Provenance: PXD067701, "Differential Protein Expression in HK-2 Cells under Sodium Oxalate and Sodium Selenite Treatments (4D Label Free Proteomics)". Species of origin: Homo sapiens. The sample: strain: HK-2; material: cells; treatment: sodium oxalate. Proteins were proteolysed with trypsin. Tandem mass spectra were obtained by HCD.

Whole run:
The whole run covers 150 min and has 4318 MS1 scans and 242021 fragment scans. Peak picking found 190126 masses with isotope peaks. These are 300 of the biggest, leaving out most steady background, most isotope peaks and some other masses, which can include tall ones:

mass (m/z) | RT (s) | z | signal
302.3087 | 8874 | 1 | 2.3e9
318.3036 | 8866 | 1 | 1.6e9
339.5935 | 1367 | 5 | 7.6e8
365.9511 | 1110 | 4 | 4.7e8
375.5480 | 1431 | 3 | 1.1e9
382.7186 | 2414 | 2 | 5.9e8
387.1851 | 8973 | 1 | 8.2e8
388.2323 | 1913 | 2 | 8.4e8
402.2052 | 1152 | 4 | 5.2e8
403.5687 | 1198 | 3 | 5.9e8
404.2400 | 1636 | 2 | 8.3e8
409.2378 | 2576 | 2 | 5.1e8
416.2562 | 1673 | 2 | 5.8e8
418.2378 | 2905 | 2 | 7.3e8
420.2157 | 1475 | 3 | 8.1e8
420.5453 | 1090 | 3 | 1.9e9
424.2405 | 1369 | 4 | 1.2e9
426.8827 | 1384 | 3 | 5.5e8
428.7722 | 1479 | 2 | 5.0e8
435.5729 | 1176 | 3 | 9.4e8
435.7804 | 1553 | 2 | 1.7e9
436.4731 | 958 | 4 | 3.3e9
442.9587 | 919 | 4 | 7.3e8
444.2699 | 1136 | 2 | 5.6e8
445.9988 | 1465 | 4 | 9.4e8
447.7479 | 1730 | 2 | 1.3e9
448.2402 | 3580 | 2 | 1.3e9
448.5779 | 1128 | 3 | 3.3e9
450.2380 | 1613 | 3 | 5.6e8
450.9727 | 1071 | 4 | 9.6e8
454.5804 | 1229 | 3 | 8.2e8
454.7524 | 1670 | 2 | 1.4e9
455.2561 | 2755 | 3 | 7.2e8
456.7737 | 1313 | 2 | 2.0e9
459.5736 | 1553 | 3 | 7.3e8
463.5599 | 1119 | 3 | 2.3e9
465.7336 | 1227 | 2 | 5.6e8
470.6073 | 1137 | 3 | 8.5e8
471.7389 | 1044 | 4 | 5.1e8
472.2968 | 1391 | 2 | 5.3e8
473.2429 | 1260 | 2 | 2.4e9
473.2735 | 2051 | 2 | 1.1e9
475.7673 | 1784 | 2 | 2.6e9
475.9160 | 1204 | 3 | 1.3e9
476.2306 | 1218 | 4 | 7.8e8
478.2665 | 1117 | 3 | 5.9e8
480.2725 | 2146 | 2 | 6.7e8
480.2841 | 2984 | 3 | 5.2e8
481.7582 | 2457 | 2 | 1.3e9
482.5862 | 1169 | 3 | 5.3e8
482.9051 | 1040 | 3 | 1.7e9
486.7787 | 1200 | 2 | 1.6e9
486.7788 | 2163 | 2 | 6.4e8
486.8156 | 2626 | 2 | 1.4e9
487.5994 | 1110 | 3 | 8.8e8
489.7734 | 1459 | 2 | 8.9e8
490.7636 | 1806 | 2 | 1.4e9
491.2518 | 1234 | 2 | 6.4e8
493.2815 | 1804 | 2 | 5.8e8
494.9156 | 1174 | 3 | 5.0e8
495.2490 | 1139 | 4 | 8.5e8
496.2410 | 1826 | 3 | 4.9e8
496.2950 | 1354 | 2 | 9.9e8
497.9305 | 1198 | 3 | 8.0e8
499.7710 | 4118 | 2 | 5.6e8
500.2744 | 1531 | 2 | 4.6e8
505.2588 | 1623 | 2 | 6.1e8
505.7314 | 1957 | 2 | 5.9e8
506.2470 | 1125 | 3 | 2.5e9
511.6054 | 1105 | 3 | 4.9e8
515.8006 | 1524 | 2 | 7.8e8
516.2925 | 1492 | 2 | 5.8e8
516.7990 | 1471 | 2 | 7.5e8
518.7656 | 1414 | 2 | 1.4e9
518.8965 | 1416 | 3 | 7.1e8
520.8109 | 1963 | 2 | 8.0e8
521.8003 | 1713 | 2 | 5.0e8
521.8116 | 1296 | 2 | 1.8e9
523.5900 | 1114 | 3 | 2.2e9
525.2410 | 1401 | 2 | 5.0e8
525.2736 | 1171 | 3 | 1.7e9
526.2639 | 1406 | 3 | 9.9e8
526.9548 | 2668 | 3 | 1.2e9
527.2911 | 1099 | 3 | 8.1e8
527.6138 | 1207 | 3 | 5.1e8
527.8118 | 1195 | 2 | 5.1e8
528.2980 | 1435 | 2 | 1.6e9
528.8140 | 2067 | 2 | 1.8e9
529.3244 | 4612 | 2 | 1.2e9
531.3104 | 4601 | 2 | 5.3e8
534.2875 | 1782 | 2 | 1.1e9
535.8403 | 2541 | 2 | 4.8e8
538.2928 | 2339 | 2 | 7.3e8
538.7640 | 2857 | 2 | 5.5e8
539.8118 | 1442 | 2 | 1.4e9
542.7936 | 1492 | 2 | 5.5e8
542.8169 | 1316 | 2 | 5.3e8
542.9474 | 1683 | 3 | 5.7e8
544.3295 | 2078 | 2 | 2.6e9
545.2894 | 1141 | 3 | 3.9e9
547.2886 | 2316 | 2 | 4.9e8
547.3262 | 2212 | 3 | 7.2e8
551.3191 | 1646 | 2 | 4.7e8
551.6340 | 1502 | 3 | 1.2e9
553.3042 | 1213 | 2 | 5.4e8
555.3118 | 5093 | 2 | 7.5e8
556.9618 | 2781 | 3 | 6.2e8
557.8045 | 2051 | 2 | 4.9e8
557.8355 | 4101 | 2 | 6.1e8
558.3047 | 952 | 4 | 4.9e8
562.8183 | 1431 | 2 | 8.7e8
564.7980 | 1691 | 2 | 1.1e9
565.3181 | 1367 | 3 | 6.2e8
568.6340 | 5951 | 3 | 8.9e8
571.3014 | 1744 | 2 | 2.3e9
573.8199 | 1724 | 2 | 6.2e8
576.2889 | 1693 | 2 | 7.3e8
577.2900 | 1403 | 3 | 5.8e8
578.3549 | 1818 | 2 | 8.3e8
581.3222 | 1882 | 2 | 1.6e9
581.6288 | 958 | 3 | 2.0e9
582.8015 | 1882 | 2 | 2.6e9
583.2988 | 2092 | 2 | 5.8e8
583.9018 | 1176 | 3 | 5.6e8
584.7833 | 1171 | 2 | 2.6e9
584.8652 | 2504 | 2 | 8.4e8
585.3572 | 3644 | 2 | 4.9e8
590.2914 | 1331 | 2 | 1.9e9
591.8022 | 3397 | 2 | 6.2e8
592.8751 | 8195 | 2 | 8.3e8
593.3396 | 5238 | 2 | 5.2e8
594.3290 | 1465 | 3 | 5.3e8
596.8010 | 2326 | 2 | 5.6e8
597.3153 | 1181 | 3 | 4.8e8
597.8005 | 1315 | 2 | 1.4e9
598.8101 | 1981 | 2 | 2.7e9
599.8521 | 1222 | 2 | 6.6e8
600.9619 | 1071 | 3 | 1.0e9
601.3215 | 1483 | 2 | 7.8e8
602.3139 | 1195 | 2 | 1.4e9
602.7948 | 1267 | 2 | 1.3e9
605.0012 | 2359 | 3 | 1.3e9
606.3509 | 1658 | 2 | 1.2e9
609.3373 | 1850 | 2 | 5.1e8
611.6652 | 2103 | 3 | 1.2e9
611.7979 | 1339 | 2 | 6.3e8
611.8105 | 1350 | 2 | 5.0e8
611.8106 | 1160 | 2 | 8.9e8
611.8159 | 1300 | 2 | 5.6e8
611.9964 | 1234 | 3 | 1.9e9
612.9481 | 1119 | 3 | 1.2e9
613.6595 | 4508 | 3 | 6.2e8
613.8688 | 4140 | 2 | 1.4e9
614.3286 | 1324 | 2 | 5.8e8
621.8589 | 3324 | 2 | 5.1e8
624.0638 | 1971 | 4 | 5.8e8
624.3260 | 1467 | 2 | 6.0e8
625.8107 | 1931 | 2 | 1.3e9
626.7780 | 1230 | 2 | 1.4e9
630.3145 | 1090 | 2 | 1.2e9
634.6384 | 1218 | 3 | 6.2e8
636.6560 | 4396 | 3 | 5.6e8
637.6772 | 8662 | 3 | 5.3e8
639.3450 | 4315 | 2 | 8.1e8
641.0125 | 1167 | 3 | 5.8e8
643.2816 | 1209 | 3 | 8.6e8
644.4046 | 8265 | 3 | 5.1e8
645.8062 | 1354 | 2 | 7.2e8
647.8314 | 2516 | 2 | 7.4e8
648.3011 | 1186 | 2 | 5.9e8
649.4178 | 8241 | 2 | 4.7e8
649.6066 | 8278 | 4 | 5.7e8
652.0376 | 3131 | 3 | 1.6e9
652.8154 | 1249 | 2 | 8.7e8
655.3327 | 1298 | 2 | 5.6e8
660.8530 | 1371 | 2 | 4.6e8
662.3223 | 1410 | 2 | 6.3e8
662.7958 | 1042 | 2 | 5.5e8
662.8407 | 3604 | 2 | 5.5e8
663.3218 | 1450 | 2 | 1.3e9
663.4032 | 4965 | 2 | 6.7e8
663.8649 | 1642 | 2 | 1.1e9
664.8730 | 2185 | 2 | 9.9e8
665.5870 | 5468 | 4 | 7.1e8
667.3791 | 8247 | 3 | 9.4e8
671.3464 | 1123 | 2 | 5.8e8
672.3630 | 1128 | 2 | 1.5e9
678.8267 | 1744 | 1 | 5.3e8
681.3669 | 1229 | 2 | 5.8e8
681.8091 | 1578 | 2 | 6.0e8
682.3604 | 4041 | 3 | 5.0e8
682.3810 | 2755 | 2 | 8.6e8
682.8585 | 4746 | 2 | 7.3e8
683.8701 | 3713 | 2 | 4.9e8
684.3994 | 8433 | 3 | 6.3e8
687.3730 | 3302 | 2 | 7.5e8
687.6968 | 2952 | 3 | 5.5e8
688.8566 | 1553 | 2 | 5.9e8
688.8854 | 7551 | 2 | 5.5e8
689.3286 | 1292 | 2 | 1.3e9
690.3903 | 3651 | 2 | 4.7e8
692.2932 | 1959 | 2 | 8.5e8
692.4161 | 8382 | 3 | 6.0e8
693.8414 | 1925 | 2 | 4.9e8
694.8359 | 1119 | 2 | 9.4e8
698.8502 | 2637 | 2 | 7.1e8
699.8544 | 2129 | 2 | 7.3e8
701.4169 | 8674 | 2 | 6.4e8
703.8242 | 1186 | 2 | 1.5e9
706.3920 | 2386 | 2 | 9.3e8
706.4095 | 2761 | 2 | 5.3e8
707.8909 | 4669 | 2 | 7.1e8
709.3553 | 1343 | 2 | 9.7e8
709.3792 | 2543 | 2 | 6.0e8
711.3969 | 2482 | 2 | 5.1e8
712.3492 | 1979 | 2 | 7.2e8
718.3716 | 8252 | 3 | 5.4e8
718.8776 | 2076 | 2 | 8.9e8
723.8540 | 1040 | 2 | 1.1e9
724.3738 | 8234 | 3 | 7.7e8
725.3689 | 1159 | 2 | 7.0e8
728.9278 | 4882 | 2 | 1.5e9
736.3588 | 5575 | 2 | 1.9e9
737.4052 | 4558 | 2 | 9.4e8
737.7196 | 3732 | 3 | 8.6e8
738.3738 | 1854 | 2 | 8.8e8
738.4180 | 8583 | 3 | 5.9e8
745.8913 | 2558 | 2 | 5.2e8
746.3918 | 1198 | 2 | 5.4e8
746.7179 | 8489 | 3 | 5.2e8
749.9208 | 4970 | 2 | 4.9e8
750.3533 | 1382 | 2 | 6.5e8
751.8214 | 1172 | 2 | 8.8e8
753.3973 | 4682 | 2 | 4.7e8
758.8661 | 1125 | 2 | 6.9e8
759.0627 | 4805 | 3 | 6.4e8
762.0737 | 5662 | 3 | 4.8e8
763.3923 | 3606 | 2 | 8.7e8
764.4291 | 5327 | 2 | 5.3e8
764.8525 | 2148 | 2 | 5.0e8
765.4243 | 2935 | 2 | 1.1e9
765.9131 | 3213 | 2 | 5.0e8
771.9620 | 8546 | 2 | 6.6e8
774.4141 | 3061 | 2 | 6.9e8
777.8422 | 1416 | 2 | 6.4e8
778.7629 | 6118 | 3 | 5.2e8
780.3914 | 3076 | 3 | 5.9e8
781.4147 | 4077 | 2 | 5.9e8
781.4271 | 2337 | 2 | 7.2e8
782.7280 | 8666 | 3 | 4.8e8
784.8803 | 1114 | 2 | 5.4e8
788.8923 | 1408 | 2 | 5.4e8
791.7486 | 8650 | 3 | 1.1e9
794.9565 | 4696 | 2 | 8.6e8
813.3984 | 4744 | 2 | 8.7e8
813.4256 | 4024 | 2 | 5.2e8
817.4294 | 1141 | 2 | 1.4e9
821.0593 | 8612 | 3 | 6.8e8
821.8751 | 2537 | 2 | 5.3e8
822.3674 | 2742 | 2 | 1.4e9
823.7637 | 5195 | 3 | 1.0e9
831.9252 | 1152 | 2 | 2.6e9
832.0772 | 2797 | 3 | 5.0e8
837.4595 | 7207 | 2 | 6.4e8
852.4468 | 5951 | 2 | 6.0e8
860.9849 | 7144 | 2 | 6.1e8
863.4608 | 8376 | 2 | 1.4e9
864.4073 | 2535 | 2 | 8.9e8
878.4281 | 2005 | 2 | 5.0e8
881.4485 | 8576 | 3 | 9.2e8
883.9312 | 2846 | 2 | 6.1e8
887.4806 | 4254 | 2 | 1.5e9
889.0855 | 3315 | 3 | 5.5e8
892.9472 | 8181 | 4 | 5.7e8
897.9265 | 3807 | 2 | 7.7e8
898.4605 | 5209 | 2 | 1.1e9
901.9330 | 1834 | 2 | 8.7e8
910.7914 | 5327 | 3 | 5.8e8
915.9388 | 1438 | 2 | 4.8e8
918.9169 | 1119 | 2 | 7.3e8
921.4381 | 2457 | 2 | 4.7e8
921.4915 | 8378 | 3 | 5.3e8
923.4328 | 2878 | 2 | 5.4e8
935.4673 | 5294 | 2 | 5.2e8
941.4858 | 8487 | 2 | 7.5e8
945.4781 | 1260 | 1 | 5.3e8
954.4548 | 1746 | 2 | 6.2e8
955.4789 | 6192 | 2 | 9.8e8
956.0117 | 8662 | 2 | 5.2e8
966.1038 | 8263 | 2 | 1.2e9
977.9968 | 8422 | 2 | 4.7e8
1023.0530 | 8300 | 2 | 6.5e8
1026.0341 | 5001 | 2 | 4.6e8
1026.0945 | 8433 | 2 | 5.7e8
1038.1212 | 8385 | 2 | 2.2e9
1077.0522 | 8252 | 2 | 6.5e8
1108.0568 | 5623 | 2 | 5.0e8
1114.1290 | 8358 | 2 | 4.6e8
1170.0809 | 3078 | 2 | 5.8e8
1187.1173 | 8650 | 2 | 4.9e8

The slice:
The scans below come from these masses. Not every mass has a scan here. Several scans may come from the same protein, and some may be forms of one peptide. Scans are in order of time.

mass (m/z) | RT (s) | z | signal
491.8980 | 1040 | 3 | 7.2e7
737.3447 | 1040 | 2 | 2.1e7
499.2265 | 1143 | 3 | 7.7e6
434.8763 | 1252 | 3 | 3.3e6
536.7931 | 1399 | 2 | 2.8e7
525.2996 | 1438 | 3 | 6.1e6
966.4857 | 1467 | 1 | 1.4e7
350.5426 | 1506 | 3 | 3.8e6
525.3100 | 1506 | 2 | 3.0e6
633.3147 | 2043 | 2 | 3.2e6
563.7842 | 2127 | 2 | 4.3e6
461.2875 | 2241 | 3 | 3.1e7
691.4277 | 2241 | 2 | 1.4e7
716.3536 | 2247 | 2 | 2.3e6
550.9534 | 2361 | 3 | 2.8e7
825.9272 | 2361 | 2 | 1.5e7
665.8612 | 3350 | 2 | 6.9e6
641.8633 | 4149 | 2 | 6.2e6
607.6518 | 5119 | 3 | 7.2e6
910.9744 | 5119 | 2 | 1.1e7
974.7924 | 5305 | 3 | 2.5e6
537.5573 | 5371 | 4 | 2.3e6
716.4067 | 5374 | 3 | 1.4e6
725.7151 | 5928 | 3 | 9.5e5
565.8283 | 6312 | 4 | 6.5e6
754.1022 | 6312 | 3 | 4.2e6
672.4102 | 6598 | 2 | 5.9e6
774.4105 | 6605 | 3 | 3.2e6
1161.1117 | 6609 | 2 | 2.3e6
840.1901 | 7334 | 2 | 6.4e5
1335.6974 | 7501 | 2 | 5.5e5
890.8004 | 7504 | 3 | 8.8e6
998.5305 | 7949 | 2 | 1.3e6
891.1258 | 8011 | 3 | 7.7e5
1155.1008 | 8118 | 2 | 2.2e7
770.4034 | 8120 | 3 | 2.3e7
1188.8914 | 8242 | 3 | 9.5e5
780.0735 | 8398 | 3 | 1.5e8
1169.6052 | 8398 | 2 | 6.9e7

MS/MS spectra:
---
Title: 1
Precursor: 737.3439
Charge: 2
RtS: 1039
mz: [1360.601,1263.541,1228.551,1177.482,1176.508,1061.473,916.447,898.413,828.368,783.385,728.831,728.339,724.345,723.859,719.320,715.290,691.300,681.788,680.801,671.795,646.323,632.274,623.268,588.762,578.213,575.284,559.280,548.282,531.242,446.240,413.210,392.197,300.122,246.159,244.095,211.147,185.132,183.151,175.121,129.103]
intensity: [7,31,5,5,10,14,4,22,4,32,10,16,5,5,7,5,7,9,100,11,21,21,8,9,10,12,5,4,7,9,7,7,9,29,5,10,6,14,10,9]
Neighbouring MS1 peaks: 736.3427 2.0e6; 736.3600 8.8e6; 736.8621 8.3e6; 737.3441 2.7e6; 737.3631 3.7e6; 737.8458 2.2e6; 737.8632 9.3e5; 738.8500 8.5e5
Marked peaks:
m/z 175.121: y1+ +R
m/z 246.159: y2+ +A
m/z 446.240: y4+ +AE
m/z 575.284: y5+ +E
m/z 646.323: y6+ +A
m/z 783.385: y7+ +H
m/z 392.197: y7++
m/z 898.413: y8+ +D
m/z 1061.473: y9+ +Y
m/z 531.242: y9++
m/z 1176.508: y10+ +D
m/z 588.762: y10++
m/z 1263.541: y11+ +S
m/z 632.274: y11++
m/z 1360.601: y12+ +P
m/z 680.801: y12++
m/z 211.147: b2+ +LP
m/z 413.210: b4+ +SD
m/z 691.300: b6+ +YD
m/z 828.368: b7+ +H
m/z 623.268: y11-H2O++
m/z 671.795: y12-H2O++
m/z 183.151: a2+
m/z 728.339: prec-H2O++
m/z 728.831: prec-NH3++
m/z 300.122: internal PSD
m/z 578.213: internal PSDYD
Peptide call: LPSDYDHAEAEAR
Reliability: 0.99
Protein: Calumenin (CALU, O43852)

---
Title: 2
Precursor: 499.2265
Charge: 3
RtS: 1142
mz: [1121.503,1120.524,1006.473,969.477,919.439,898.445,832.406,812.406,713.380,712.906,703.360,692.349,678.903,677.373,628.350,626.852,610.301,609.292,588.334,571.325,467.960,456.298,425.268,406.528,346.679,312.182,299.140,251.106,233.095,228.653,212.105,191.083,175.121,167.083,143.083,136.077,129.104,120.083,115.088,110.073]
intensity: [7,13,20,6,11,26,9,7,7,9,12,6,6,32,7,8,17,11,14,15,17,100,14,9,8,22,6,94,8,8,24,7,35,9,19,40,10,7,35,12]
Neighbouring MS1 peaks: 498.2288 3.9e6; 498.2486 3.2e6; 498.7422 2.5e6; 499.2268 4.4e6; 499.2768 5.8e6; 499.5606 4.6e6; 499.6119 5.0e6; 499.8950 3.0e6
Marked peaks:
m/z 175.121: y1+ +R
m/z 312.182: y2+ +H
m/z 425.268: y3+ +I
m/z 588.334: y4+ +Y
m/z 703.360: y5+ +D
m/z 832.406: y6+ +E
m/z 919.439: y7+ +S
m/z 1006.473: y8+ +S
m/z 1120.524: y9+ +N
m/z 609.292: y10++ +P
m/z 406.528: y10+++
m/z 251.106: a2+
m/z 212.105: internal PN
m/z 299.140: internal PNS
m/z 110.073: imm(H)
m/z 136.077: imm(Y)
Peptide call: DYPNSSEDYIHR
Reliability: 0.99
Protein: Probable ATP-dependent RNA helicase DDX5 (DDX5, P17844)

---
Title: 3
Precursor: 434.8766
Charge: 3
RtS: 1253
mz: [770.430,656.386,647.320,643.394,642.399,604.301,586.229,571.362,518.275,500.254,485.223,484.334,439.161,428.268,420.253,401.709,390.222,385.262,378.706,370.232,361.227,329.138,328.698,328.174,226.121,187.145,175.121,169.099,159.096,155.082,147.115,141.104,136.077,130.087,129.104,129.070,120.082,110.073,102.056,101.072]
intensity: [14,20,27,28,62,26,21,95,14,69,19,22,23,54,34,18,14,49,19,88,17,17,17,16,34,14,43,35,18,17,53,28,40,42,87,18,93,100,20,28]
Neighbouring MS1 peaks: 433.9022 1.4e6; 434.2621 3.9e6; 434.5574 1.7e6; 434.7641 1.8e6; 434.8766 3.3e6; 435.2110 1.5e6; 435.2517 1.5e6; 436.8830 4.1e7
Marked peaks:
m/z 147.115: y1+ +K
m/z 604.301: y6+
m/z 439.161: b4+
m/z 586.229: b5+ +F
m/z 129.104: y1-H2O+
m/z 130.087: y1-NH3+
m/z 102.056: imm(E)
m/z 110.073: imm(H)
m/z 120.082: imm(F)
Peptide call: DHDAFLGAEEAK
Reliability: 0.65
Protein: Calumenin (CALU, O43852), if the peptide is right

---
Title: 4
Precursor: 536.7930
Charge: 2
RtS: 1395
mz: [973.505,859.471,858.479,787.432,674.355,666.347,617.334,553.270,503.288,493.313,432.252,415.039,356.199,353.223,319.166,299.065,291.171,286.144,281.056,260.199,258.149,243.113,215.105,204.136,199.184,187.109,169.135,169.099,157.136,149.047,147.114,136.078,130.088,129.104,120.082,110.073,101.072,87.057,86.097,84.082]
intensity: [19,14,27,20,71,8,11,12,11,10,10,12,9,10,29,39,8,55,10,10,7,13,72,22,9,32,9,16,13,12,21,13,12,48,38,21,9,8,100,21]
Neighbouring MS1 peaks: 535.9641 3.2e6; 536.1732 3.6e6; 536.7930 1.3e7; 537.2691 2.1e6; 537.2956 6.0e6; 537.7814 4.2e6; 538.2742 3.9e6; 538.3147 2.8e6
Marked peaks:
m/z 147.114: y1+ +K
m/z 204.136: y2+ +G
m/z 319.166: y3+ +D
m/z 432.252: y4+ +I
m/z 503.288: y5+ +A
m/z 617.334: y6+ +N
m/z 674.355: y7+ +G
m/z 787.432: y8+ +L
m/z 858.479: y9+ +A
m/z 973.505: y10+ +D
m/z 215.105: b2+ +VD
m/z 286.144: b3+ +A
m/z 129.104: y1-H2O+
m/z 130.088: y1-NH3+
m/z 553.270: b6-NH3+
m/z 187.109: a2+
m/z 258.149: a3+
m/z 243.113: internal GNA
m/z 356.199: internal ALGN
m/z 84.082: imm(K-NH3)
m/z 86.097: imm(L/I)
m/z 87.057: imm(N)
Peptide call: VDALGNAIDGK
Reliability: 0.99
Protein: ATP synthase F(1) complex subunit alpha, mitochondrial (ATP5F1A, P25705)

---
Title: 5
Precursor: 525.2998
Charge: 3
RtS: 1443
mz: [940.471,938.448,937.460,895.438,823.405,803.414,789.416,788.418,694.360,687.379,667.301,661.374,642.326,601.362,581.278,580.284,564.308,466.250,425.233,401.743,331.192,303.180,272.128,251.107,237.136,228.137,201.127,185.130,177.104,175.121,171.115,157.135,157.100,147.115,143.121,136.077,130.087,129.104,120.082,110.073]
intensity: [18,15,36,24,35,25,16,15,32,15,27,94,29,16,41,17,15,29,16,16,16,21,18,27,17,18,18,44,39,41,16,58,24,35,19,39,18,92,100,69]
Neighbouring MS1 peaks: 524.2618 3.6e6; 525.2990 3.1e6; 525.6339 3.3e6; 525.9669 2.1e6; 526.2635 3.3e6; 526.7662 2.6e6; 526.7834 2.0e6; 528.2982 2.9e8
Marked peaks:
m/z 175.121: y1+ +R
m/z 564.308: y4+ +FLE
m/z 661.374: y5+ +P
m/z 331.192: y5++
m/z 789.416: y6+ +Q
m/z 185.130: b2+ +AI
m/z 157.135: a2+
m/z 110.073: imm(H)
m/z 120.082: imm(F)
Peptide call: AIVHINHQPFLER
Reliability: 0.65
Protein: Probable ATP-dependent RNA helicase DDX5 (DDX5, P17844), if the peptide is right

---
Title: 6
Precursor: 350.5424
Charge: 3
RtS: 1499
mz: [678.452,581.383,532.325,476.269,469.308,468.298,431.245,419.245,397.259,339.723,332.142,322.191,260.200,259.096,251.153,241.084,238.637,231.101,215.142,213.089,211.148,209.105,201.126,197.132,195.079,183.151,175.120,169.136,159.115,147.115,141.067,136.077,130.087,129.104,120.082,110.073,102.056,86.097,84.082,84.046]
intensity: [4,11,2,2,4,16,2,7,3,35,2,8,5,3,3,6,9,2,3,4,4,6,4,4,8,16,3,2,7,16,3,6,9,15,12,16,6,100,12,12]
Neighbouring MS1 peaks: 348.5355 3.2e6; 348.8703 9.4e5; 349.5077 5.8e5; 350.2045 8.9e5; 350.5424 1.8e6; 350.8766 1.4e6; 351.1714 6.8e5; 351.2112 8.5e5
Marked peaks:
m/z 147.115: y1+ +K
m/z 260.200: y2+ +I
m/z 397.259: y3+ +H
m/z 468.298: y4+ +A
m/z 581.383: y5+ +I
m/z 339.723: y6++ +P
m/z 259.096: b2+ +EE
m/z 129.104: y1-H2O+
m/z 130.087: y1-NH3+
m/z 241.084: b2-H2O+
m/z 102.056: a1+
m/z 231.101: a2+
m/z 183.151: internal IP-CO
m/z 209.105: internal AH
m/z 211.148: internal IP
m/z 251.153: internal HI
m/z 322.191: internal IAH
m/z 419.245: internal PIAH
m/z 84.046: imm(E-H2O)
m/z 84.082: imm(K-NH3)
m/z 86.097: imm(L/I)
m/z 110.073: imm(H)
Peptide call: EEIPIAHIK
Reliability: 0.99
Protein: Small ribosomal subunit protein uS11m (MRPS11, P82912)

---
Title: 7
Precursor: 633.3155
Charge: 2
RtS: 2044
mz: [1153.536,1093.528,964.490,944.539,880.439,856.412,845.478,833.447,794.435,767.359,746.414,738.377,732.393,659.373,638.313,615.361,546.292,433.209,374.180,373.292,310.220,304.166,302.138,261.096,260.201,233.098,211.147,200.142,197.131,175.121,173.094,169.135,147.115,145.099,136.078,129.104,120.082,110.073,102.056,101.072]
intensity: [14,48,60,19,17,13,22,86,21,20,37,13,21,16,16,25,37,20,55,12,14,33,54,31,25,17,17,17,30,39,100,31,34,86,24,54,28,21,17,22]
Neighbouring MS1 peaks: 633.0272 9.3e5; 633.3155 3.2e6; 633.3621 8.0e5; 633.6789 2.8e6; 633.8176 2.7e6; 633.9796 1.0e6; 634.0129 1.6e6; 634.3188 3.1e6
Marked peaks:
m/z 175.121: y1+ +R
m/z 304.166: y2+ +E
m/z 433.209: y3+ +E
m/z 546.292: y4+ +L
m/z 746.414: y6+ +SI
m/z 833.447: y7+ +S
m/z 964.490: y8+ +M
m/z 1093.528: y9+ +E
m/z 173.094: b2+ +TA
m/z 302.138: b3+ +E
m/z 145.099: a2+
m/z 233.098: internal EM-CO
m/z 261.096: internal EM
m/z 102.056: imm(E)
Peptide call: TAEMSSILEER
Reliability: 0.99
Protein: ATP synthase F(1) complex subunit alpha, mitochondrial (ATP5F1A, P25705)

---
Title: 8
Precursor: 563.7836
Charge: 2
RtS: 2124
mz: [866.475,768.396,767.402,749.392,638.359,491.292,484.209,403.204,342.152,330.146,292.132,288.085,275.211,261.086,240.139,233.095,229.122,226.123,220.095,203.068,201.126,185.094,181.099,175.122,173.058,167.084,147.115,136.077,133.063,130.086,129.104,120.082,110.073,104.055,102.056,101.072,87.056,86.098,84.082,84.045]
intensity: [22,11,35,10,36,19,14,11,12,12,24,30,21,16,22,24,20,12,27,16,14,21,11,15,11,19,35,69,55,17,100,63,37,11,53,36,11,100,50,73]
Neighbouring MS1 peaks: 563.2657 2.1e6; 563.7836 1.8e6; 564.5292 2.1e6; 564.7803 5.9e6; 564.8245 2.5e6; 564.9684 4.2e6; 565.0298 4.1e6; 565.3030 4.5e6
Marked peaks:
m/z 147.115: y1+ +K
m/z 491.292: y5+
m/z 638.359: y6+ +F
m/z 767.402: y7+ +E
m/z 866.475: y8+ +V
m/z 129.104: y1-H2O+
m/z 130.086: y1-NH3+
m/z 749.392: y7-H2O+
m/z 342.152: b3-H2O+
m/z 102.056: a1+
m/z 233.095: a2+
m/z 84.045: imm(E-H2O)
m/z 84.082: imm(K-NH3)
m/z 86.098: imm(L/I)
m/z 104.055: imm(M)
m/z 120.082: imm(F)
Peptide call: EMVEFSSGLK
Reliability: 0.99
Protein: ATP synthase F(1) complex subunit alpha, mitochondrial (ATP5F1A, P25705)

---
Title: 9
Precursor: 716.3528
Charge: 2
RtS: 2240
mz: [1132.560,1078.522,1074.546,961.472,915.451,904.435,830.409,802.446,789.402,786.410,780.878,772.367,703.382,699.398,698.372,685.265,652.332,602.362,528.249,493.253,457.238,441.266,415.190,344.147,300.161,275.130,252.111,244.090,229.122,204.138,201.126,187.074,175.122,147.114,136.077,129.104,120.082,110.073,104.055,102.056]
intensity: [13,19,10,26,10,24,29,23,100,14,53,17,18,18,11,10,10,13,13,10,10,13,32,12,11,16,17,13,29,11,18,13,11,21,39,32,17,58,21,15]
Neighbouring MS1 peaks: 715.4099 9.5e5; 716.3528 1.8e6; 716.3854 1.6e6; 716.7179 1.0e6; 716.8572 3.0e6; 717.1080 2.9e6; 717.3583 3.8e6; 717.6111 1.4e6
Marked peaks:
m/z 147.114: y1+ +K
m/z 789.402: y7+
m/z 904.435: y8+ +D
m/z 1132.560: y10+ +DL
m/z 187.074: b2+ +AD
m/z 300.161: b3+ +I
m/z 415.190: b4+ +D
m/z 129.104: y1-H2O+
m/z 772.367: y7-NH3+
m/z 457.238: internal DIDL
Peptide call: ADIDLDPGC(+57.02)TLNK
Reliability: 0.99
Protein: Threonine--tRNA ligase 1, cytoplasmic (TARS1, P26639)

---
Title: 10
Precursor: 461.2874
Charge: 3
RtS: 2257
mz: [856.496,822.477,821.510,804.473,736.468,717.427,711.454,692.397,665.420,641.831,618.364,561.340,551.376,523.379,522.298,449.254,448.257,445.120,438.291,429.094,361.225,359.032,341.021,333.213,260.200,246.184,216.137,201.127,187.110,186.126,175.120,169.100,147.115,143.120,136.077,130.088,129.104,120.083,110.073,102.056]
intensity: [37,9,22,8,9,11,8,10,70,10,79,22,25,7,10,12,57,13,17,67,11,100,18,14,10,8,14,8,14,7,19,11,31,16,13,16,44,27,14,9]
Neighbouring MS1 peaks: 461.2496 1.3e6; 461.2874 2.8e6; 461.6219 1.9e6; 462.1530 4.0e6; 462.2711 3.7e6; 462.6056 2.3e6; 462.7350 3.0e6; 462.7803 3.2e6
Marked peaks:
m/z 175.120: y1+ +R
m/z 361.225: y3+ +VS
m/z 448.257: y4+ +S
m/z 561.340: y5+ +L
m/z 618.364: y6+ +G
m/z 717.427: y7+ +V
m/z 438.291: b4+
m/z 551.376: b5+ +I
m/z 665.420: b6+ +N
m/z 333.213: b6++
m/z 821.510: b8+ +VG
m/z 804.473: b8-NH3+
m/z 523.379: a5+
Peptide call: IRPAINVGLSVSR
Reliability: 0.99
Protein: ATP synthase F(1) complex subunit alpha, mitochondrial (ATP5F1A, P25705)

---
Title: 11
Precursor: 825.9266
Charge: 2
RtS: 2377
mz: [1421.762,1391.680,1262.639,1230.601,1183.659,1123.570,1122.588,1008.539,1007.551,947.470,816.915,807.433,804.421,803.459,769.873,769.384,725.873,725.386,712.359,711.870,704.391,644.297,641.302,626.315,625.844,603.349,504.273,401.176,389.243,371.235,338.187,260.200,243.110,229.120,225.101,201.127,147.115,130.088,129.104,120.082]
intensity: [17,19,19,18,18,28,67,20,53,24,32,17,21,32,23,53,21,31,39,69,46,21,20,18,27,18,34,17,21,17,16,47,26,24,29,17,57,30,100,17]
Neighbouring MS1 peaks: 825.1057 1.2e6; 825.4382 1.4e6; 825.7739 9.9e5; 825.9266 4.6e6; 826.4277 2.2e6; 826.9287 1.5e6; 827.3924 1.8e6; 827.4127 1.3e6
Marked peaks:
m/z 147.115: y1+ +K
m/z 260.200: y2+ +L
m/z 389.243: y3+ +E
m/z 504.273: y4+ +D
m/z 603.349: y5+ +V
m/z 704.391: y6+ +T
m/z 803.459: y7+ +V
m/z 1007.551: y9+ +GF
m/z 1122.588: y10+ +D
m/z 625.844: y11++ +K
m/z 711.870: y13++ +GD
m/z 769.384: y14++ +D
m/z 229.120: b2+ +ID
m/z 401.176: b4+ +GD
m/z 644.297: b6+ +KD
m/z 947.470: b9+ +GFV
m/z 129.104: y1-H2O+
m/z 130.088: y1-NH3+
m/z 371.235: y3-H2O+
m/z 201.127: a2+
m/z 816.915: prec-H2O++
m/z 120.082: imm(F)
Peptide call: IDGDKDGFVTVDELK
Reliability: 0.99
Protein: Calumenin (CALU, O43852)

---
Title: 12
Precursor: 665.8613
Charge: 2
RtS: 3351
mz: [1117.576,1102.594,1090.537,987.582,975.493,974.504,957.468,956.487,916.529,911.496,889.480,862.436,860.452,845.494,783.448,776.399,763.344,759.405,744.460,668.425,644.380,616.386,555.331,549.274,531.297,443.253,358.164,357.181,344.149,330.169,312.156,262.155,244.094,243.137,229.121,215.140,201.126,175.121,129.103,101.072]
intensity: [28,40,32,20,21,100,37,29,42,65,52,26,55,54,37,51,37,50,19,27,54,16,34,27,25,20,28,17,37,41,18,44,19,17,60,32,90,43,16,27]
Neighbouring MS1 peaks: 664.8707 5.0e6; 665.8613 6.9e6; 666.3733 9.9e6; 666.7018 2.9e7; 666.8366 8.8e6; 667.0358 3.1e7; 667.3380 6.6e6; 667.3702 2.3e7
Marked peaks:
m/z 175.121: y1+ +R
m/z 262.155: y2+ +S
m/z 616.386: y5+ +QLL
m/z 845.494: y7+ +TQ
m/z 916.529: y8+ +A
m/z 987.582: y9+ +A
m/z 1102.594: y10+ +D
m/z 229.121: b2+ +DL
m/z 344.149: b3+ +D
m/z 956.487: b9+
m/z 201.126: a2+
m/z 101.072: imm(Q)
Peptide call: DLDAATQQLLSR
Reliability: 0.99
Protein: ATP synthase F(1) complex subunit alpha, mitochondrial (ATP5F1A, P25705)

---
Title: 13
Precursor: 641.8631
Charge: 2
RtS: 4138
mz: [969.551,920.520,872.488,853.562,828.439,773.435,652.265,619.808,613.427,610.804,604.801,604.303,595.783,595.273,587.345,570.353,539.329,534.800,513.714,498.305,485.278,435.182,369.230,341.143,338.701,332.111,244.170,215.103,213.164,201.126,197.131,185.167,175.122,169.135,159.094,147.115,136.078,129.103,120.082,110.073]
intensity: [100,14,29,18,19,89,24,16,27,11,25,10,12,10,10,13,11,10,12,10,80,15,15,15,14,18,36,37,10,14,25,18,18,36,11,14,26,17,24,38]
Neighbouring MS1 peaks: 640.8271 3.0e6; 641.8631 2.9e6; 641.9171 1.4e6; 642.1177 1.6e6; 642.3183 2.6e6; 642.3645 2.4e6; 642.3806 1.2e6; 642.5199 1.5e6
Marked peaks:
m/z 175.122: y1+ +R
m/z 587.345: y5+
m/z 773.435: y7+ +GE
m/z 872.488: y8+ +V
m/z 969.551: y9+ +P
m/z 485.278: y9++
m/z 534.800: y10++ +V
m/z 215.103: b2+ +VD
Peptide call: VDVPVGEELLGR
Reliability: 0.80
Protein: ATP synthase F(1) complex subunit alpha, mitochondrial (ATP5F1A, P25705), if the peptide is right

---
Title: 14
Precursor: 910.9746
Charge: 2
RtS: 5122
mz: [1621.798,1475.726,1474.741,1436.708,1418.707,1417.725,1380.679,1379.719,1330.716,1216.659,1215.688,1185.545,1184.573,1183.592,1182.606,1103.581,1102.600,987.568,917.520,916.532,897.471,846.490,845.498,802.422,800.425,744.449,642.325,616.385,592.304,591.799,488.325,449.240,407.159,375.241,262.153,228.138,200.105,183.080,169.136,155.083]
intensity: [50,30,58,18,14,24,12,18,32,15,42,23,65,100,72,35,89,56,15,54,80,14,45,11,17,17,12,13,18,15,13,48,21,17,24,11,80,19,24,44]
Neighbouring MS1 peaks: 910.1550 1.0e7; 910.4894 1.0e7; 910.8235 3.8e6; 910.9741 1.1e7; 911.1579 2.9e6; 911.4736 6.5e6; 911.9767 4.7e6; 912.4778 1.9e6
Against scan 12, the neutral mass is about 490.23 Da heavier. Shared peaks include scan 12's y2+, y5+, y7+, y8+, y9+ and y10+.
Marked peaks:
m/z 262.153: y2+ +SR
m/z 375.241: y3+ +L
m/z 488.325: y4+ +L
m/z 616.385: y5+ +Q
m/z 744.449: y6+ +Q
m/z 845.498: y7+ +T
m/z 916.532: y8+ +A
m/z 987.568: y9+ +A
m/z 1102.600: y10+ +D
m/z 1215.688: y11+ +L
m/z 1330.716: y12+ +D
m/z 1417.725: y13+ +S
m/z 1474.741: y14+ +G
m/z 200.105: b2+ +AQ
m/z 802.422: y15-H2O++
m/z 183.080: b2-NH3+
m/z 407.159: internal FGSD
Peptide call: AQFGSDLDAATQQLLSR
Reliability: 0.99
Protein: ATP synthase F(1) complex subunit alpha, mitochondrial (ATP5F1A, P25705)

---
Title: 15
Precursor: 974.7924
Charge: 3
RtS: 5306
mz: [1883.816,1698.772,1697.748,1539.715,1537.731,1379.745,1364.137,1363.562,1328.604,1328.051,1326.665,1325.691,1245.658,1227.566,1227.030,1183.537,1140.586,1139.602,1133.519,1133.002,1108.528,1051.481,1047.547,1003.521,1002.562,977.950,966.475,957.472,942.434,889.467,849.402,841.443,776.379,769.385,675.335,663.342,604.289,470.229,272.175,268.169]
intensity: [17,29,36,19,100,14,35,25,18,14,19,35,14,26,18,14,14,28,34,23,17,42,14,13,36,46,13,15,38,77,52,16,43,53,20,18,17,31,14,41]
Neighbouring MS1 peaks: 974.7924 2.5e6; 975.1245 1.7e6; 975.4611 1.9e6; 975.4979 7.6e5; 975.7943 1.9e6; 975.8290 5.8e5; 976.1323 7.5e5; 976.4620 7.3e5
Marked peaks:
m/z 272.175: y2+ +PR
m/z 604.289: y5+ +TC(+57.02)A
m/z 675.335: y6+ +A
m/z 776.379: y7+ +T
m/z 889.467: y8+ +L
m/z 1139.602: y10+ +HI
m/z 663.342: y12++ +GE
m/z 1537.731: y14+ +PD
m/z 769.385: y14++
m/z 1697.748: y15+ +C(+57.02)
m/z 849.402: y15++
m/z 1883.816: y16+ +W
m/z 942.434: y16++
m/z 977.950: y17++ +A
m/z 1051.481: y18++ +F
m/z 1133.002: y19++ +Y
m/z 1183.537: y20++ +T
m/z 1227.030: y21++ +S
m/z 268.169: b3+ +PVA
m/z 470.229: b5+ +SD
Peptide call: PVASDSTYFAWC(+57.02)PDGEHILTATC(+57.02)APR
Reliability: 0.99
Protein: Eukaryotic translation initiation factor 2A (EIF2A, Q9BY44)

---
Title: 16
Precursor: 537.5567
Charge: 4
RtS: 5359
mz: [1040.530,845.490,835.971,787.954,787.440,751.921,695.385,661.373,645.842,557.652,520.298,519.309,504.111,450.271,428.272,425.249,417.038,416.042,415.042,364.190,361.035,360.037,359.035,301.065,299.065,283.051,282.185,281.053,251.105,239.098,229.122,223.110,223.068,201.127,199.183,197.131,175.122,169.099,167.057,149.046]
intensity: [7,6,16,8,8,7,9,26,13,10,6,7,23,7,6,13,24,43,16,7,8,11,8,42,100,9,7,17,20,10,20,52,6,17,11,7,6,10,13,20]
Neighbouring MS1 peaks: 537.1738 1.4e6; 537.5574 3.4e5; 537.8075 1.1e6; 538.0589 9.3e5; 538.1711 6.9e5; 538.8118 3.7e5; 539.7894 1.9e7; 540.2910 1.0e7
Marked peaks:
m/z 175.122: y1+ +R
m/z 661.373: y5+
m/z 1040.530: y8+ +NHQ
m/z 645.842: y10++ +HI
m/z 695.385: y11++ +V
m/z 751.921: y12++ +I
m/z 787.440: y13++ +A
m/z 835.971: y14++ +P
m/z 557.652: y14+++
m/z 251.105: b2+ +SY
m/z 364.190: b3+ +L
m/z 223.110: a2+
m/z 282.185: internal LPA
Peptide call: SYLLPAIVHINHQPFLER
Reliability: 0.99
Protein: Probable ATP-dependent RNA helicase DDX5 (DDX5, P17844)

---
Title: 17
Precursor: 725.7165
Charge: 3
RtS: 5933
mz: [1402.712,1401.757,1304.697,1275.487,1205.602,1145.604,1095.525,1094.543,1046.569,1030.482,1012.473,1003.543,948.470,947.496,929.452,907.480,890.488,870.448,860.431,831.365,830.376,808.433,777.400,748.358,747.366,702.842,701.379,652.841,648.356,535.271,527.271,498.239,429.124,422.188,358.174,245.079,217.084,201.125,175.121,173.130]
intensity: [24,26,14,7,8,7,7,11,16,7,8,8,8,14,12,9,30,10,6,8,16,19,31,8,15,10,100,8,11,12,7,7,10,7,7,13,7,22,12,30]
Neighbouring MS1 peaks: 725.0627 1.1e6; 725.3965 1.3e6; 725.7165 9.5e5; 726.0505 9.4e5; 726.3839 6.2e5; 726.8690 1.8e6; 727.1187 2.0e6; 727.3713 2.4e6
Marked peaks:
m/z 1046.569: y8+
m/z 1145.604: y9+ +V
m/z 830.376: b8+
m/z 929.452: b9+ +V
m/z 1030.482: b10+ +T
m/z 1012.473: b10-H2O+
Peptide call: ID(-18.01)GDKDGFVTVDELKDWIK
Reliability: 0.10
Other contenders: IDGD(-18.01)KDGFVTVDELKDWIK - 0.10; IDGDKD(-18.01)GFVTVDELKDWIK - 0.10
Same sequence; the site is what is uncertain.
Protein: Calumenin (CALU, O43852), if the peptide is right

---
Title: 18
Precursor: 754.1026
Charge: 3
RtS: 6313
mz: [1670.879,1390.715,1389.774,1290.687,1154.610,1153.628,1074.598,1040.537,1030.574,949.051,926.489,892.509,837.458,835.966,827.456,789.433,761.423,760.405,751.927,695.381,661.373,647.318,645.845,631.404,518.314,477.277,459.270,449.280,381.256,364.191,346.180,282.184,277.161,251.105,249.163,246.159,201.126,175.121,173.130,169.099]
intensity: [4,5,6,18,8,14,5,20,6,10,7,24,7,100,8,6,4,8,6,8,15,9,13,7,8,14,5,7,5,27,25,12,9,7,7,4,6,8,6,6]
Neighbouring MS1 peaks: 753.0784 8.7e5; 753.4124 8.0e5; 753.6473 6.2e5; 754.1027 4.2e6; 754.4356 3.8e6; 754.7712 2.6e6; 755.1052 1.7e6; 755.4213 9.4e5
Against scan 16, the neutral mass is about 113.09 Da heavier. Shared peaks include scan 16's y1+, y5+, y8+, y10++, y11++, y12++ and y14++. Moved by the same mass: that scan's b2+ to 364.191 (b3+ here), b3+ to 477.277 (b4+ here).
Marked peaks:
m/z 175.121: y1+ +R
m/z 661.373: y5+
m/z 789.433: y6+ +Q
m/z 926.489: y7+ +H
m/z 1040.537: y8+ +N
m/z 1153.628: y9+ +I
m/z 1290.687: y10+ +H
m/z 645.845: y10++
m/z 1389.774: y11+ +V
m/z 695.381: y11++
m/z 751.927: y12++ +I
m/z 835.966: y14++ +PA
m/z 892.509: y15++ +L
m/z 949.051: y16++ +L
m/z 1030.574: y17++ +Y
m/z 201.126: b2+ +LS
m/z 364.191: b3+ +Y
m/z 477.277: b4+ +L
m/z 827.456: y14-NH3++
m/z 346.180: b3-H2O+
m/z 459.270: b4-H2O+
m/z 173.130: a2+
m/z 449.280: a4+
m/z 169.099: internal PA
m/z 251.105: internal SY
m/z 282.184: internal LPA
m/z 381.256: internal PAIV
m/z 518.314: internal PAIVH
m/z 631.404: internal PAIVHI
Peptide call: LSYLLPAIVHINHQPFLER
Reliability: 0.99
Protein: Probable ATP-dependent RNA helicase DDX5 (DDX5, P17844)

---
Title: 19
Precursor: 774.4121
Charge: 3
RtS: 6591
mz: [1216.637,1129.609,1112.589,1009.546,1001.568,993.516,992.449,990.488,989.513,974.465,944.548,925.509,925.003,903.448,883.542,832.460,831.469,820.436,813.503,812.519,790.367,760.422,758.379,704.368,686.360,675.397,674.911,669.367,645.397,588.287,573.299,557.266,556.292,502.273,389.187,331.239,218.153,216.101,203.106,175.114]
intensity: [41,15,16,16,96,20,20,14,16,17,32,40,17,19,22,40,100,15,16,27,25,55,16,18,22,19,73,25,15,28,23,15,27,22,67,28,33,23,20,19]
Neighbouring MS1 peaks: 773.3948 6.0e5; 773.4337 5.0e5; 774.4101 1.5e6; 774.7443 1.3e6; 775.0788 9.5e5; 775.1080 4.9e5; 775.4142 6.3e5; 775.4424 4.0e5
Marked peaks:
m/z 218.153: y2+ +AK
m/z 331.239: y3+ +I
m/z 645.397: y6+ +NTV
m/z 760.422: y7+ +D
m/z 831.469: y8+ +A
m/z 944.548: y9+ +L
m/z 1001.568: y10+ +G
m/z 1129.609: y11+ +Q
m/z 1216.637: y12+ +S
m/z 203.106: b2+ +TT
m/z 704.368: b6+
m/z 992.449: b9+ +AC(+57.02)G
m/z 1112.589: y11-NH3+
m/z 686.360: b6-H2O+
m/z 758.379: b7-NH3+
m/z 974.465: b9-H2O+
m/z 216.101: internal SQ
m/z 389.187: internal PYQ
m/z 502.273: internal PYQI
Peptide call: TTPYQIAC(+57.02)GISQGLADNTVIAK
Reliability: 0.99
Protein: Threonine--tRNA ligase 1, cytoplasmic (TARS1, P26639)

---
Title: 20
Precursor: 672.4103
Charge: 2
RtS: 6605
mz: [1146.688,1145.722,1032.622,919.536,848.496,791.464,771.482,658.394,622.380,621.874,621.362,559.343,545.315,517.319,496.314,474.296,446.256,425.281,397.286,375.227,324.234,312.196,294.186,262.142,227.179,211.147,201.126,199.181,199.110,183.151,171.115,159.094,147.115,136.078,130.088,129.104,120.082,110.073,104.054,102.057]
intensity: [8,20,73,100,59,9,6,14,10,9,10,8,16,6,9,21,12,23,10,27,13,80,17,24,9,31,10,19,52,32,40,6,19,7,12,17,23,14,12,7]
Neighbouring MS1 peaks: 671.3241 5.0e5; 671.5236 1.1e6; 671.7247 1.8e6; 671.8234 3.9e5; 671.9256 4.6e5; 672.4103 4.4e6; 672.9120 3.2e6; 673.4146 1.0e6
Marked peaks:
m/z 147.115: y1+ +K
m/z 262.142: y2+ +D
m/z 375.227: y3+ +I
m/z 474.296: y4+ +V
m/z 621.362: y5+ +F
m/z 791.464: y7+ +GL
m/z 848.496: y8+ +G
m/z 919.536: y9+ +A
m/z 1032.622: y10+ +I
m/z 1145.722: y11+ +I
m/z 621.874: y12++ +P
m/z 199.110: b2+ +TP
m/z 312.196: b3+ +I
m/z 425.281: b4+ +I
m/z 496.314: b5+ +A
m/z 129.104: y1-H2O+
m/z 130.088: y1-NH3+
m/z 294.186: b3-H2O+
m/z 171.115: a2+
m/z 397.286: a4+
m/z 183.151: internal PI-CO
m/z 199.181: internal II-CO
m/z 211.147: internal PI
m/z 227.179: internal II
m/z 324.234: internal PII
m/z 120.082: imm(F)
m/z 622.380: y12++ M+1
Peptide call: TPIIAGGLFVIDK
Reliability: 0.99
Protein: Polypeptide N-acetylgalactosaminyltransferase 14 (GALNT14, Q96FL9)

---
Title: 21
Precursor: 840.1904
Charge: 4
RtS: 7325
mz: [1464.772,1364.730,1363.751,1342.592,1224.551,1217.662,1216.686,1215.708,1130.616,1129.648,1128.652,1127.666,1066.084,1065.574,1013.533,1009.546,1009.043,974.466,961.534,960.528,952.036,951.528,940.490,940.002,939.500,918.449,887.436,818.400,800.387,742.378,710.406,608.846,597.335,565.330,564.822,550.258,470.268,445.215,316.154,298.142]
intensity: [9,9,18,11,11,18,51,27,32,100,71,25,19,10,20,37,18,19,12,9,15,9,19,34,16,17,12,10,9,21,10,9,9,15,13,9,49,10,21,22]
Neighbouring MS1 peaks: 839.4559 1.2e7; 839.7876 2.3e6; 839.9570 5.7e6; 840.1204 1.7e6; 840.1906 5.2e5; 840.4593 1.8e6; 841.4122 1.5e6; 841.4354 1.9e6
Marked peaks:
m/z 818.400: y14++
m/z 918.449: y16++ +SI
Peptide call: LSAMHGLIMGGLEVISITDNTPIPHN(+0.98)GC(+57.02)RPR
Reliability: 0.35
Other contenders: LSAMHGLIMGGLEVISITDN(+0.98)TPIPHNGC(+57.02)RPR - 0.05
Same sequence; the site is what is uncertain.
Protein: Small ribosomal subunit protein uS11m (MRPS11, P82912), if the peptide is right

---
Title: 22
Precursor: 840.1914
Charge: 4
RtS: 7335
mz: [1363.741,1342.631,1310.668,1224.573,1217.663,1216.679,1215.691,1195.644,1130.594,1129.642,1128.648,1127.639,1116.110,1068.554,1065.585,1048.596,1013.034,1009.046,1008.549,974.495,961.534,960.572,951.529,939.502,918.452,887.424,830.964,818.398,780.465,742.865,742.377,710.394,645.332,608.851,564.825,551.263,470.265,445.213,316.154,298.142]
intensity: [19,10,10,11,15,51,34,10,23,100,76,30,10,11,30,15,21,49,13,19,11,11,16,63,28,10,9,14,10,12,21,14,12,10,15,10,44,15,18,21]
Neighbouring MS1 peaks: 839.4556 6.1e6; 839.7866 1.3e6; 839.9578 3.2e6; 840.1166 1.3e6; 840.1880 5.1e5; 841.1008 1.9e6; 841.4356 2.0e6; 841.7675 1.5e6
Marked peaks:
m/z 645.332: y5+
m/z 818.398: y14++
m/z 918.452: y16++ +SI
m/z 1068.554: b11+
m/z 1310.668: b13+ +LE
Peptide call: LSAMHGLIMGGLEVISITDNTPIPHN(+0.98)GC(+57.02)RPR
Reliability: 0.50
Other contenders: LSAMHGLIMGGLEVISITDN(+0.98)TPIPHNGC(+57.02)RPR - 0.10
Same sequence; the site is what is uncertain.
Protein: Small ribosomal subunit protein uS11m (MRPS11, P82912), if the peptide is right

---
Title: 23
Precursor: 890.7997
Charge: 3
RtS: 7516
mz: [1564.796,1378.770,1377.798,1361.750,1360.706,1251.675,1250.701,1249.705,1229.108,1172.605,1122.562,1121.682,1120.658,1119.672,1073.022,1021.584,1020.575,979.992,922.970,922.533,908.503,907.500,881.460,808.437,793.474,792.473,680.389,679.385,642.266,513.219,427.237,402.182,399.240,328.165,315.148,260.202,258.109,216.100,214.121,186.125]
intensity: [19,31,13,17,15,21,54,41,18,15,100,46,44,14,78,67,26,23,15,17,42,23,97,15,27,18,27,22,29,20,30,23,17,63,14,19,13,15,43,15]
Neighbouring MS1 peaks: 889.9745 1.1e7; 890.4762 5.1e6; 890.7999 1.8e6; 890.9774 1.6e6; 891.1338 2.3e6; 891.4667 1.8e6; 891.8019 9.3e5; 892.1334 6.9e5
Marked peaks:
m/z 260.202: y2+ +LK
m/z 808.437: y13++
m/z 979.992: y16++ +DLD
m/z 1073.022: y17++ +W
m/z 1122.562: y18++ +V
m/z 1229.108: y20++ +NV
m/z 214.121: b2+ +VN
m/z 328.165: b3+ +N
m/z 427.237: b4+ +V
m/z 186.125: a2+
m/z 399.240: a4+
Peptide call: VNNVVWDLDRPLEEDC(+57.02)TLELLK
Reliability: 0.90
Protein: Threonine--tRNA ligase 1, cytoplasmic (TARS1, P26639)

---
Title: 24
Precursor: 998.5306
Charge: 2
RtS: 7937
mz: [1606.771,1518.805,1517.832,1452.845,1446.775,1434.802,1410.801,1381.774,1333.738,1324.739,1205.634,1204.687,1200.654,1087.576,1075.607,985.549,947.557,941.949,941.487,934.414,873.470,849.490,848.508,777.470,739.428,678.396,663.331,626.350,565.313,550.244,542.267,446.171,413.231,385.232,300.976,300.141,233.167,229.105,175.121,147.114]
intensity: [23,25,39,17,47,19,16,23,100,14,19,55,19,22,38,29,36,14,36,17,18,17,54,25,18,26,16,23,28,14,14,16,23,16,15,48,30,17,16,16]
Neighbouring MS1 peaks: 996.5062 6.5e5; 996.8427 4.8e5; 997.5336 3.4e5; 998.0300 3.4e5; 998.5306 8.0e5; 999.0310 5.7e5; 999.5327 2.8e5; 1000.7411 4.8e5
Marked peaks:
m/z 175.121: y1+ +R
m/z 565.313: y5+
m/z 678.396: y6+ +I
m/z 777.470: y7+ +V
m/z 848.508: y8+ +A
m/z 947.557: y9+ +V
m/z 1075.607: y10+ +Q
m/z 1204.687: y11+ +E
m/z 1333.738: y12+ +E
m/z 1446.775: y13+ +I
m/z 1517.832: y14+ +A
m/z 873.470: y16++ +PM
m/z 550.244: b5+
m/z 663.331: b6+ +I
m/z 300.141: internal PMA
m/z 542.267: internal PMAIE
Peptide call: YSPMAIEEQVAVIYAGVR
Reliability: 0.99
Protein: ATP synthase F(1) complex subunit alpha, mitochondrial (ATP5F1A, P25705)

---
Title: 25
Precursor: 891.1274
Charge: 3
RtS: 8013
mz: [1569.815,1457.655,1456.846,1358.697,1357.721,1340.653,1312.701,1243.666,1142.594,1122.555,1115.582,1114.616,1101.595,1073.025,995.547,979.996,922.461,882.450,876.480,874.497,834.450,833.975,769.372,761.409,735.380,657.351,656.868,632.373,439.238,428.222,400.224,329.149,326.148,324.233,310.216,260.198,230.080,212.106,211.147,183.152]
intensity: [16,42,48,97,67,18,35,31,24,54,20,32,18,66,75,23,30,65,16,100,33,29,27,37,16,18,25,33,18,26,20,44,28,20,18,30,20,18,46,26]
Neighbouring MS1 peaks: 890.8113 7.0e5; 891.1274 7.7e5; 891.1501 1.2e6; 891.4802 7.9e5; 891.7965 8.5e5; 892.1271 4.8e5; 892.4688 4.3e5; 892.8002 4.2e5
Against scan 23, this peptide measures about 0.98 Da heavier. Recurring here: scan 23's y2+, y16++, y17++ and y18++. Shifted by that mass: that scan's b3+ to 329.149, b4+ to 428.222.
Marked peaks:
m/z 260.198: y2+ +LK
m/z 876.480: y7+
m/z 922.461: y15++
m/z 979.996: y16++ +D
m/z 1073.025: y17++ +W
m/z 1122.555: y18++ +V
m/z 329.149: b3+ +VN(+0.98)N
m/z 428.222: b4+ +V
Peptide call: VN(+0.98)NVVWDLDRPLEEDC(+57.02)TLELLK
Reliability: 0.65
Other contenders: VNN(+0.98)VVWDLDRPLEEDC(+57.02)TLELLK - 0.25
Same sequence; the site is what is uncertain.
Protein: Threonine--tRNA ligase 1, cytoplasmic (TARS1, P26639)

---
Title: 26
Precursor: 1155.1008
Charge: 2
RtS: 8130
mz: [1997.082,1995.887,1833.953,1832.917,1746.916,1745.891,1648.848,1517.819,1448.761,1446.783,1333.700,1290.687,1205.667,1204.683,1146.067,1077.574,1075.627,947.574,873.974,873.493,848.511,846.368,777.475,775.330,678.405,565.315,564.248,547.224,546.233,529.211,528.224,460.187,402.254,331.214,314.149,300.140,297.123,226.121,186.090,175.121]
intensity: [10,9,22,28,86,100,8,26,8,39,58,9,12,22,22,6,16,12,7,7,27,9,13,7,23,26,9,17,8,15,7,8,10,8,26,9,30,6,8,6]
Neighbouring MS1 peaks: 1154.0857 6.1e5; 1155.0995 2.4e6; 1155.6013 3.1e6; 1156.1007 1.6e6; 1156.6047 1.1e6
Relative to scan 24, the neutral mass is about 313.14 Da heavier. Recurring here: scan 24's y6+, y7+, y8+, y9+, y10+, y11+, y13+ and y14+.
Marked peaks:
m/z 175.121: y1+ +R
m/z 331.214: y3+ +GV
m/z 402.254: y4+ +A
m/z 565.315: y5+ +Y
m/z 678.405: y6+ +I
m/z 777.475: y7+ +V
m/z 848.511: y8+ +A
m/z 947.574: y9+ +V
m/z 1075.627: y10+ +Q
m/z 1204.683: y11+ +E
m/z 1333.700: y12+ +E
m/z 1446.783: y13+ +I
m/z 1517.819: y14+ +A
m/z 1648.848: y15+ +M
m/z 873.493: y16++ +P
m/z 186.090: b2+ +QG
m/z 314.149: b3+ +Q
m/z 564.248: b5+ +YS
m/z 297.123: b3-NH3+
m/z 460.187: b4-NH3+
m/z 546.233: b5-H2O+
m/z 547.224: b5-NH3+
m/z 775.330: b7-NH3+
m/z 846.368: b8-NH3+
m/z 1146.067: prec-H2O++
m/z 300.140: internal PMA
Peptide call: QGQYSPMAIEEQVAVIYAGVR
Reliability: 0.99
Protein: ATP synthase F(1) complex subunit alpha, mitochondrial (ATP5F1A, P25705)

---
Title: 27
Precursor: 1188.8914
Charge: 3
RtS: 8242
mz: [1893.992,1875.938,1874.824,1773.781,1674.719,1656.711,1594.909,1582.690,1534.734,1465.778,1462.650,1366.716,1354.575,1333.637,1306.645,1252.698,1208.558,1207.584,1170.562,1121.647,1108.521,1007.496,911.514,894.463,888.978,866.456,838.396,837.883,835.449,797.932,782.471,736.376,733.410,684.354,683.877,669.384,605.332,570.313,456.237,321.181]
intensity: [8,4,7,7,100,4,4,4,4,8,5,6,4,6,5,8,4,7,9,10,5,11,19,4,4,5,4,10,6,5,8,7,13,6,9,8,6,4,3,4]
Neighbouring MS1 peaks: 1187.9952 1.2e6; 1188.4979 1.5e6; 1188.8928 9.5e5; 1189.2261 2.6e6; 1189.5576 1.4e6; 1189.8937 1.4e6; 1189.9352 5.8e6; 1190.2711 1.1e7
Marked peaks:
m/z 1306.645: y11+
m/z 1534.734: y13+ +DI
m/z 838.396: b7+
Peptide call: EEFTAFLHPEEYDYMKDIVVQETMEDIDK
Reliability: 0.60
Protein: Calumenin (CALU, O43852), if the peptide is right

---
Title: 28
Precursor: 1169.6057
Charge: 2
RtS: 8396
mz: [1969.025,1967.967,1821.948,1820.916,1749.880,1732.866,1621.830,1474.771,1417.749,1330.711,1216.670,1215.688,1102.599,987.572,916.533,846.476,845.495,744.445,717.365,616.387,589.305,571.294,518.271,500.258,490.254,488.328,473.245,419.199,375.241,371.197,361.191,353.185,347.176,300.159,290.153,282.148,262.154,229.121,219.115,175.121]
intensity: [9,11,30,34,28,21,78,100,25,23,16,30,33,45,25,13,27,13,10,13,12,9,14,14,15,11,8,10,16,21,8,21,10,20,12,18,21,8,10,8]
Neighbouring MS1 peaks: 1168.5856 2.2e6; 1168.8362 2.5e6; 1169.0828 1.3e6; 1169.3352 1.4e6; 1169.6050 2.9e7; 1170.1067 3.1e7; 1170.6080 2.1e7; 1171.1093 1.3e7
Against scan 14, this peptide measures about 517.26 Da heavier. The peaks in common include scan 14's y7+, y8+, y9+, y10+, y11+, y12+, y13+ and y14+. Moved by the same mass: that scan's b2+ to 717.365 (b7+ here).
Marked peaks:
m/z 175.121: y1+ +R
m/z 262.154: y2+ +S
m/z 375.241: y3+ +L
m/z 488.328: y4+ +L
m/z 616.387: y5+ +Q
m/z 744.445: y6+ +Q
m/z 845.495: y7+ +T
m/z 916.533: y8+ +A
m/z 987.572: y9+ +A
m/z 1102.599: y10+ +D
m/z 1215.688: y11+ +L
m/z 1330.711: y12+ +D
m/z 1417.749: y13+ +S
m/z 1474.771: y14+ +G
m/z 1621.830: y15+ +F
m/z 229.121: b2+ +EV
m/z 300.159: b3+ +A
m/z 371.197: b4+ +A
m/z 518.271: b5+ +F
m/z 589.305: b6+ +A
m/z 717.365: b7+ +Q
m/z 1732.866: y16-NH3+
m/z 282.148: b3-H2O+
m/z 353.185: b4-H2O+
m/z 500.258: b5-H2O+
m/z 571.294: b6-H2O+
m/z 219.115: internal AF
m/z 290.153: internal AAF
m/z 347.176: internal FAQ
m/z 361.191: internal AAFA
Peptide call: EVAAFAQFGSDLDAATQQLLSR
Reliability: 0.99
Protein: ATP synthase F(1) complex subunit alpha, mitochondrial (ATP5F1A, P25705)

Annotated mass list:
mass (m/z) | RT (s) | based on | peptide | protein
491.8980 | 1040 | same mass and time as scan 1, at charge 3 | LPSDYDHAEAEAR | CALU
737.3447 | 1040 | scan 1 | LPSDYDHAEAEAR | CALU
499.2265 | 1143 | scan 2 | DYPNSSEDYIHR | DDX5
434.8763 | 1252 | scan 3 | DHDAFLGAEEAK (uncertain) | CALU, if the peptide is right
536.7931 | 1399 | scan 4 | VDALGNAIDGK | ATP5F1A
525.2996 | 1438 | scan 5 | AIVHINHQPFLER (uncertain) | DDX5, if the peptide is right
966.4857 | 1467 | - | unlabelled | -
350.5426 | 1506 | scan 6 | EEIPIAHIK | MRPS11
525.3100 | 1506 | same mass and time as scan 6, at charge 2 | EEIPIAHIK | MRPS11
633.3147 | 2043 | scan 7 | TAEMSSILEER | ATP5F1A
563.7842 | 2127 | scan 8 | EMVEFSSGLK | ATP5F1A
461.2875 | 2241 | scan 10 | IRPAINVGLSVSR | ATP5F1A
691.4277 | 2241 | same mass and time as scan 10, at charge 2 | IRPAINVGLSVSR | ATP5F1A
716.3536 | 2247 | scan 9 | ADIDLDPGC(+57.02)TLNK | TARS1
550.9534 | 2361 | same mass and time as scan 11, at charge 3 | IDGDKDGFVTVDELK | CALU
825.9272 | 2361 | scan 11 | IDGDKDGFVTVDELK | CALU
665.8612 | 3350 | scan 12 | DLDAATQQLLSR | ATP5F1A
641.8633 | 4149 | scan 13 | VDVPVGEELLGR (uncertain) | ATP5F1A, if the peptide is right
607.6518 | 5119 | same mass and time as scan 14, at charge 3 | AQFGSDLDAATQQLLSR | ATP5F1A
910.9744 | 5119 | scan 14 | AQFGSDLDAATQQLLSR | ATP5F1A
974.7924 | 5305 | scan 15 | PVASDSTYFAWC(+57.02)PDGEHILTATC(+57.02)APR | EIF2A
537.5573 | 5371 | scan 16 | SYLLPAIVHINHQPFLER | DDX5
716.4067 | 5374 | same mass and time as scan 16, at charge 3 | SYLLPAIVHINHQPFLER | DDX5
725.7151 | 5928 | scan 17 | ID(-18.01)GDKDGFVTVDELKDWIK (only a guess) | CALU, if the peptide is right
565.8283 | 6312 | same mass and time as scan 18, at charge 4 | LSYLLPAIVHINHQPFLER | DDX5
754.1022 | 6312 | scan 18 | LSYLLPAIVHINHQPFLER | DDX5
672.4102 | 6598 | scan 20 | TPIIAGGLFVIDK | GALNT14
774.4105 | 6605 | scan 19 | TTPYQIAC(+57.02)GISQGLADNTVIAK | TARS1
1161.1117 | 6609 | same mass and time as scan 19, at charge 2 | TTPYQIAC(+57.02)GISQGLADNTVIAK | TARS1
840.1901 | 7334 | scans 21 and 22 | LSAMHGLIMGGLEVISITDNTPIPHN(+0.98)GC(+57.02)RPR (only a guess) | MRPS11, if the peptide is right
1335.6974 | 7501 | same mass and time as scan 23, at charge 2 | VNNVVWDLDRPLEEDC(+57.02)TLELLK | TARS1
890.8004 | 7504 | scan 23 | VNNVVWDLDRPLEEDC(+57.02)TLELLK | TARS1
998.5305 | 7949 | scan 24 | YSPMAIEEQVAVIYAGVR | ATP5F1A
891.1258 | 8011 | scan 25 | VN(+0.98)NVVWDLDRPLEEDC(+57.02)TLELLK (site uncertain) | TARS1
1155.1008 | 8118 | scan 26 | QGQYSPMAIEEQVAVIYAGVR | ATP5F1A
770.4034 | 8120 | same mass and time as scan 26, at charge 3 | QGQYSPMAIEEQVAVIYAGVR | ATP5F1A
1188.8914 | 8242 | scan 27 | EEFTAFLHPEEYDYMKDIVVQETMEDIDK (uncertain) | CALU, if the peptide is right
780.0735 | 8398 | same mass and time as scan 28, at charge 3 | EVAAFAQFGSDLDAATQQLLSR | ATP5F1A
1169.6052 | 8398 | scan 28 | EVAAFAQFGSDLDAATQQLLSR | ATP5F1A

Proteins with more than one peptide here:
- Scans 1 and 11: 2 peptides of Calumenin (CALU, O43852). These scans cover residues 80-94 and 259-271 of its 315 residues. Scans 3, 17 and 27 may belong here too.
- Scans 2, 16 and 18: 3 peptides of Probable ATP-dependent RNA helicase DDX5 (DDX5, P17844). These scans cover residues 146-164 and 417-428 of its 614 residues. Scan 5 may belong here too.
- Scans 4, 7, 8, 10, 12, 14, 24, 26 and 28: 9 peptides of ATP synthase F(1) complex subunit alpha, mitochondrial (ATP5F1A, P25705). These scans cover residues 48-58, 94-103, 151-161, 404-416, 442-463 and 473-493 of its 553 residues. Scan 13 may belong here too.
- Scans 9, 19, 23 and 25: 3 peptides of Threonine--tRNA ligase 1, cytoplasmic (TARS1, P26639). These scans cover residues 100-143 and 648-660 of its 723 residues.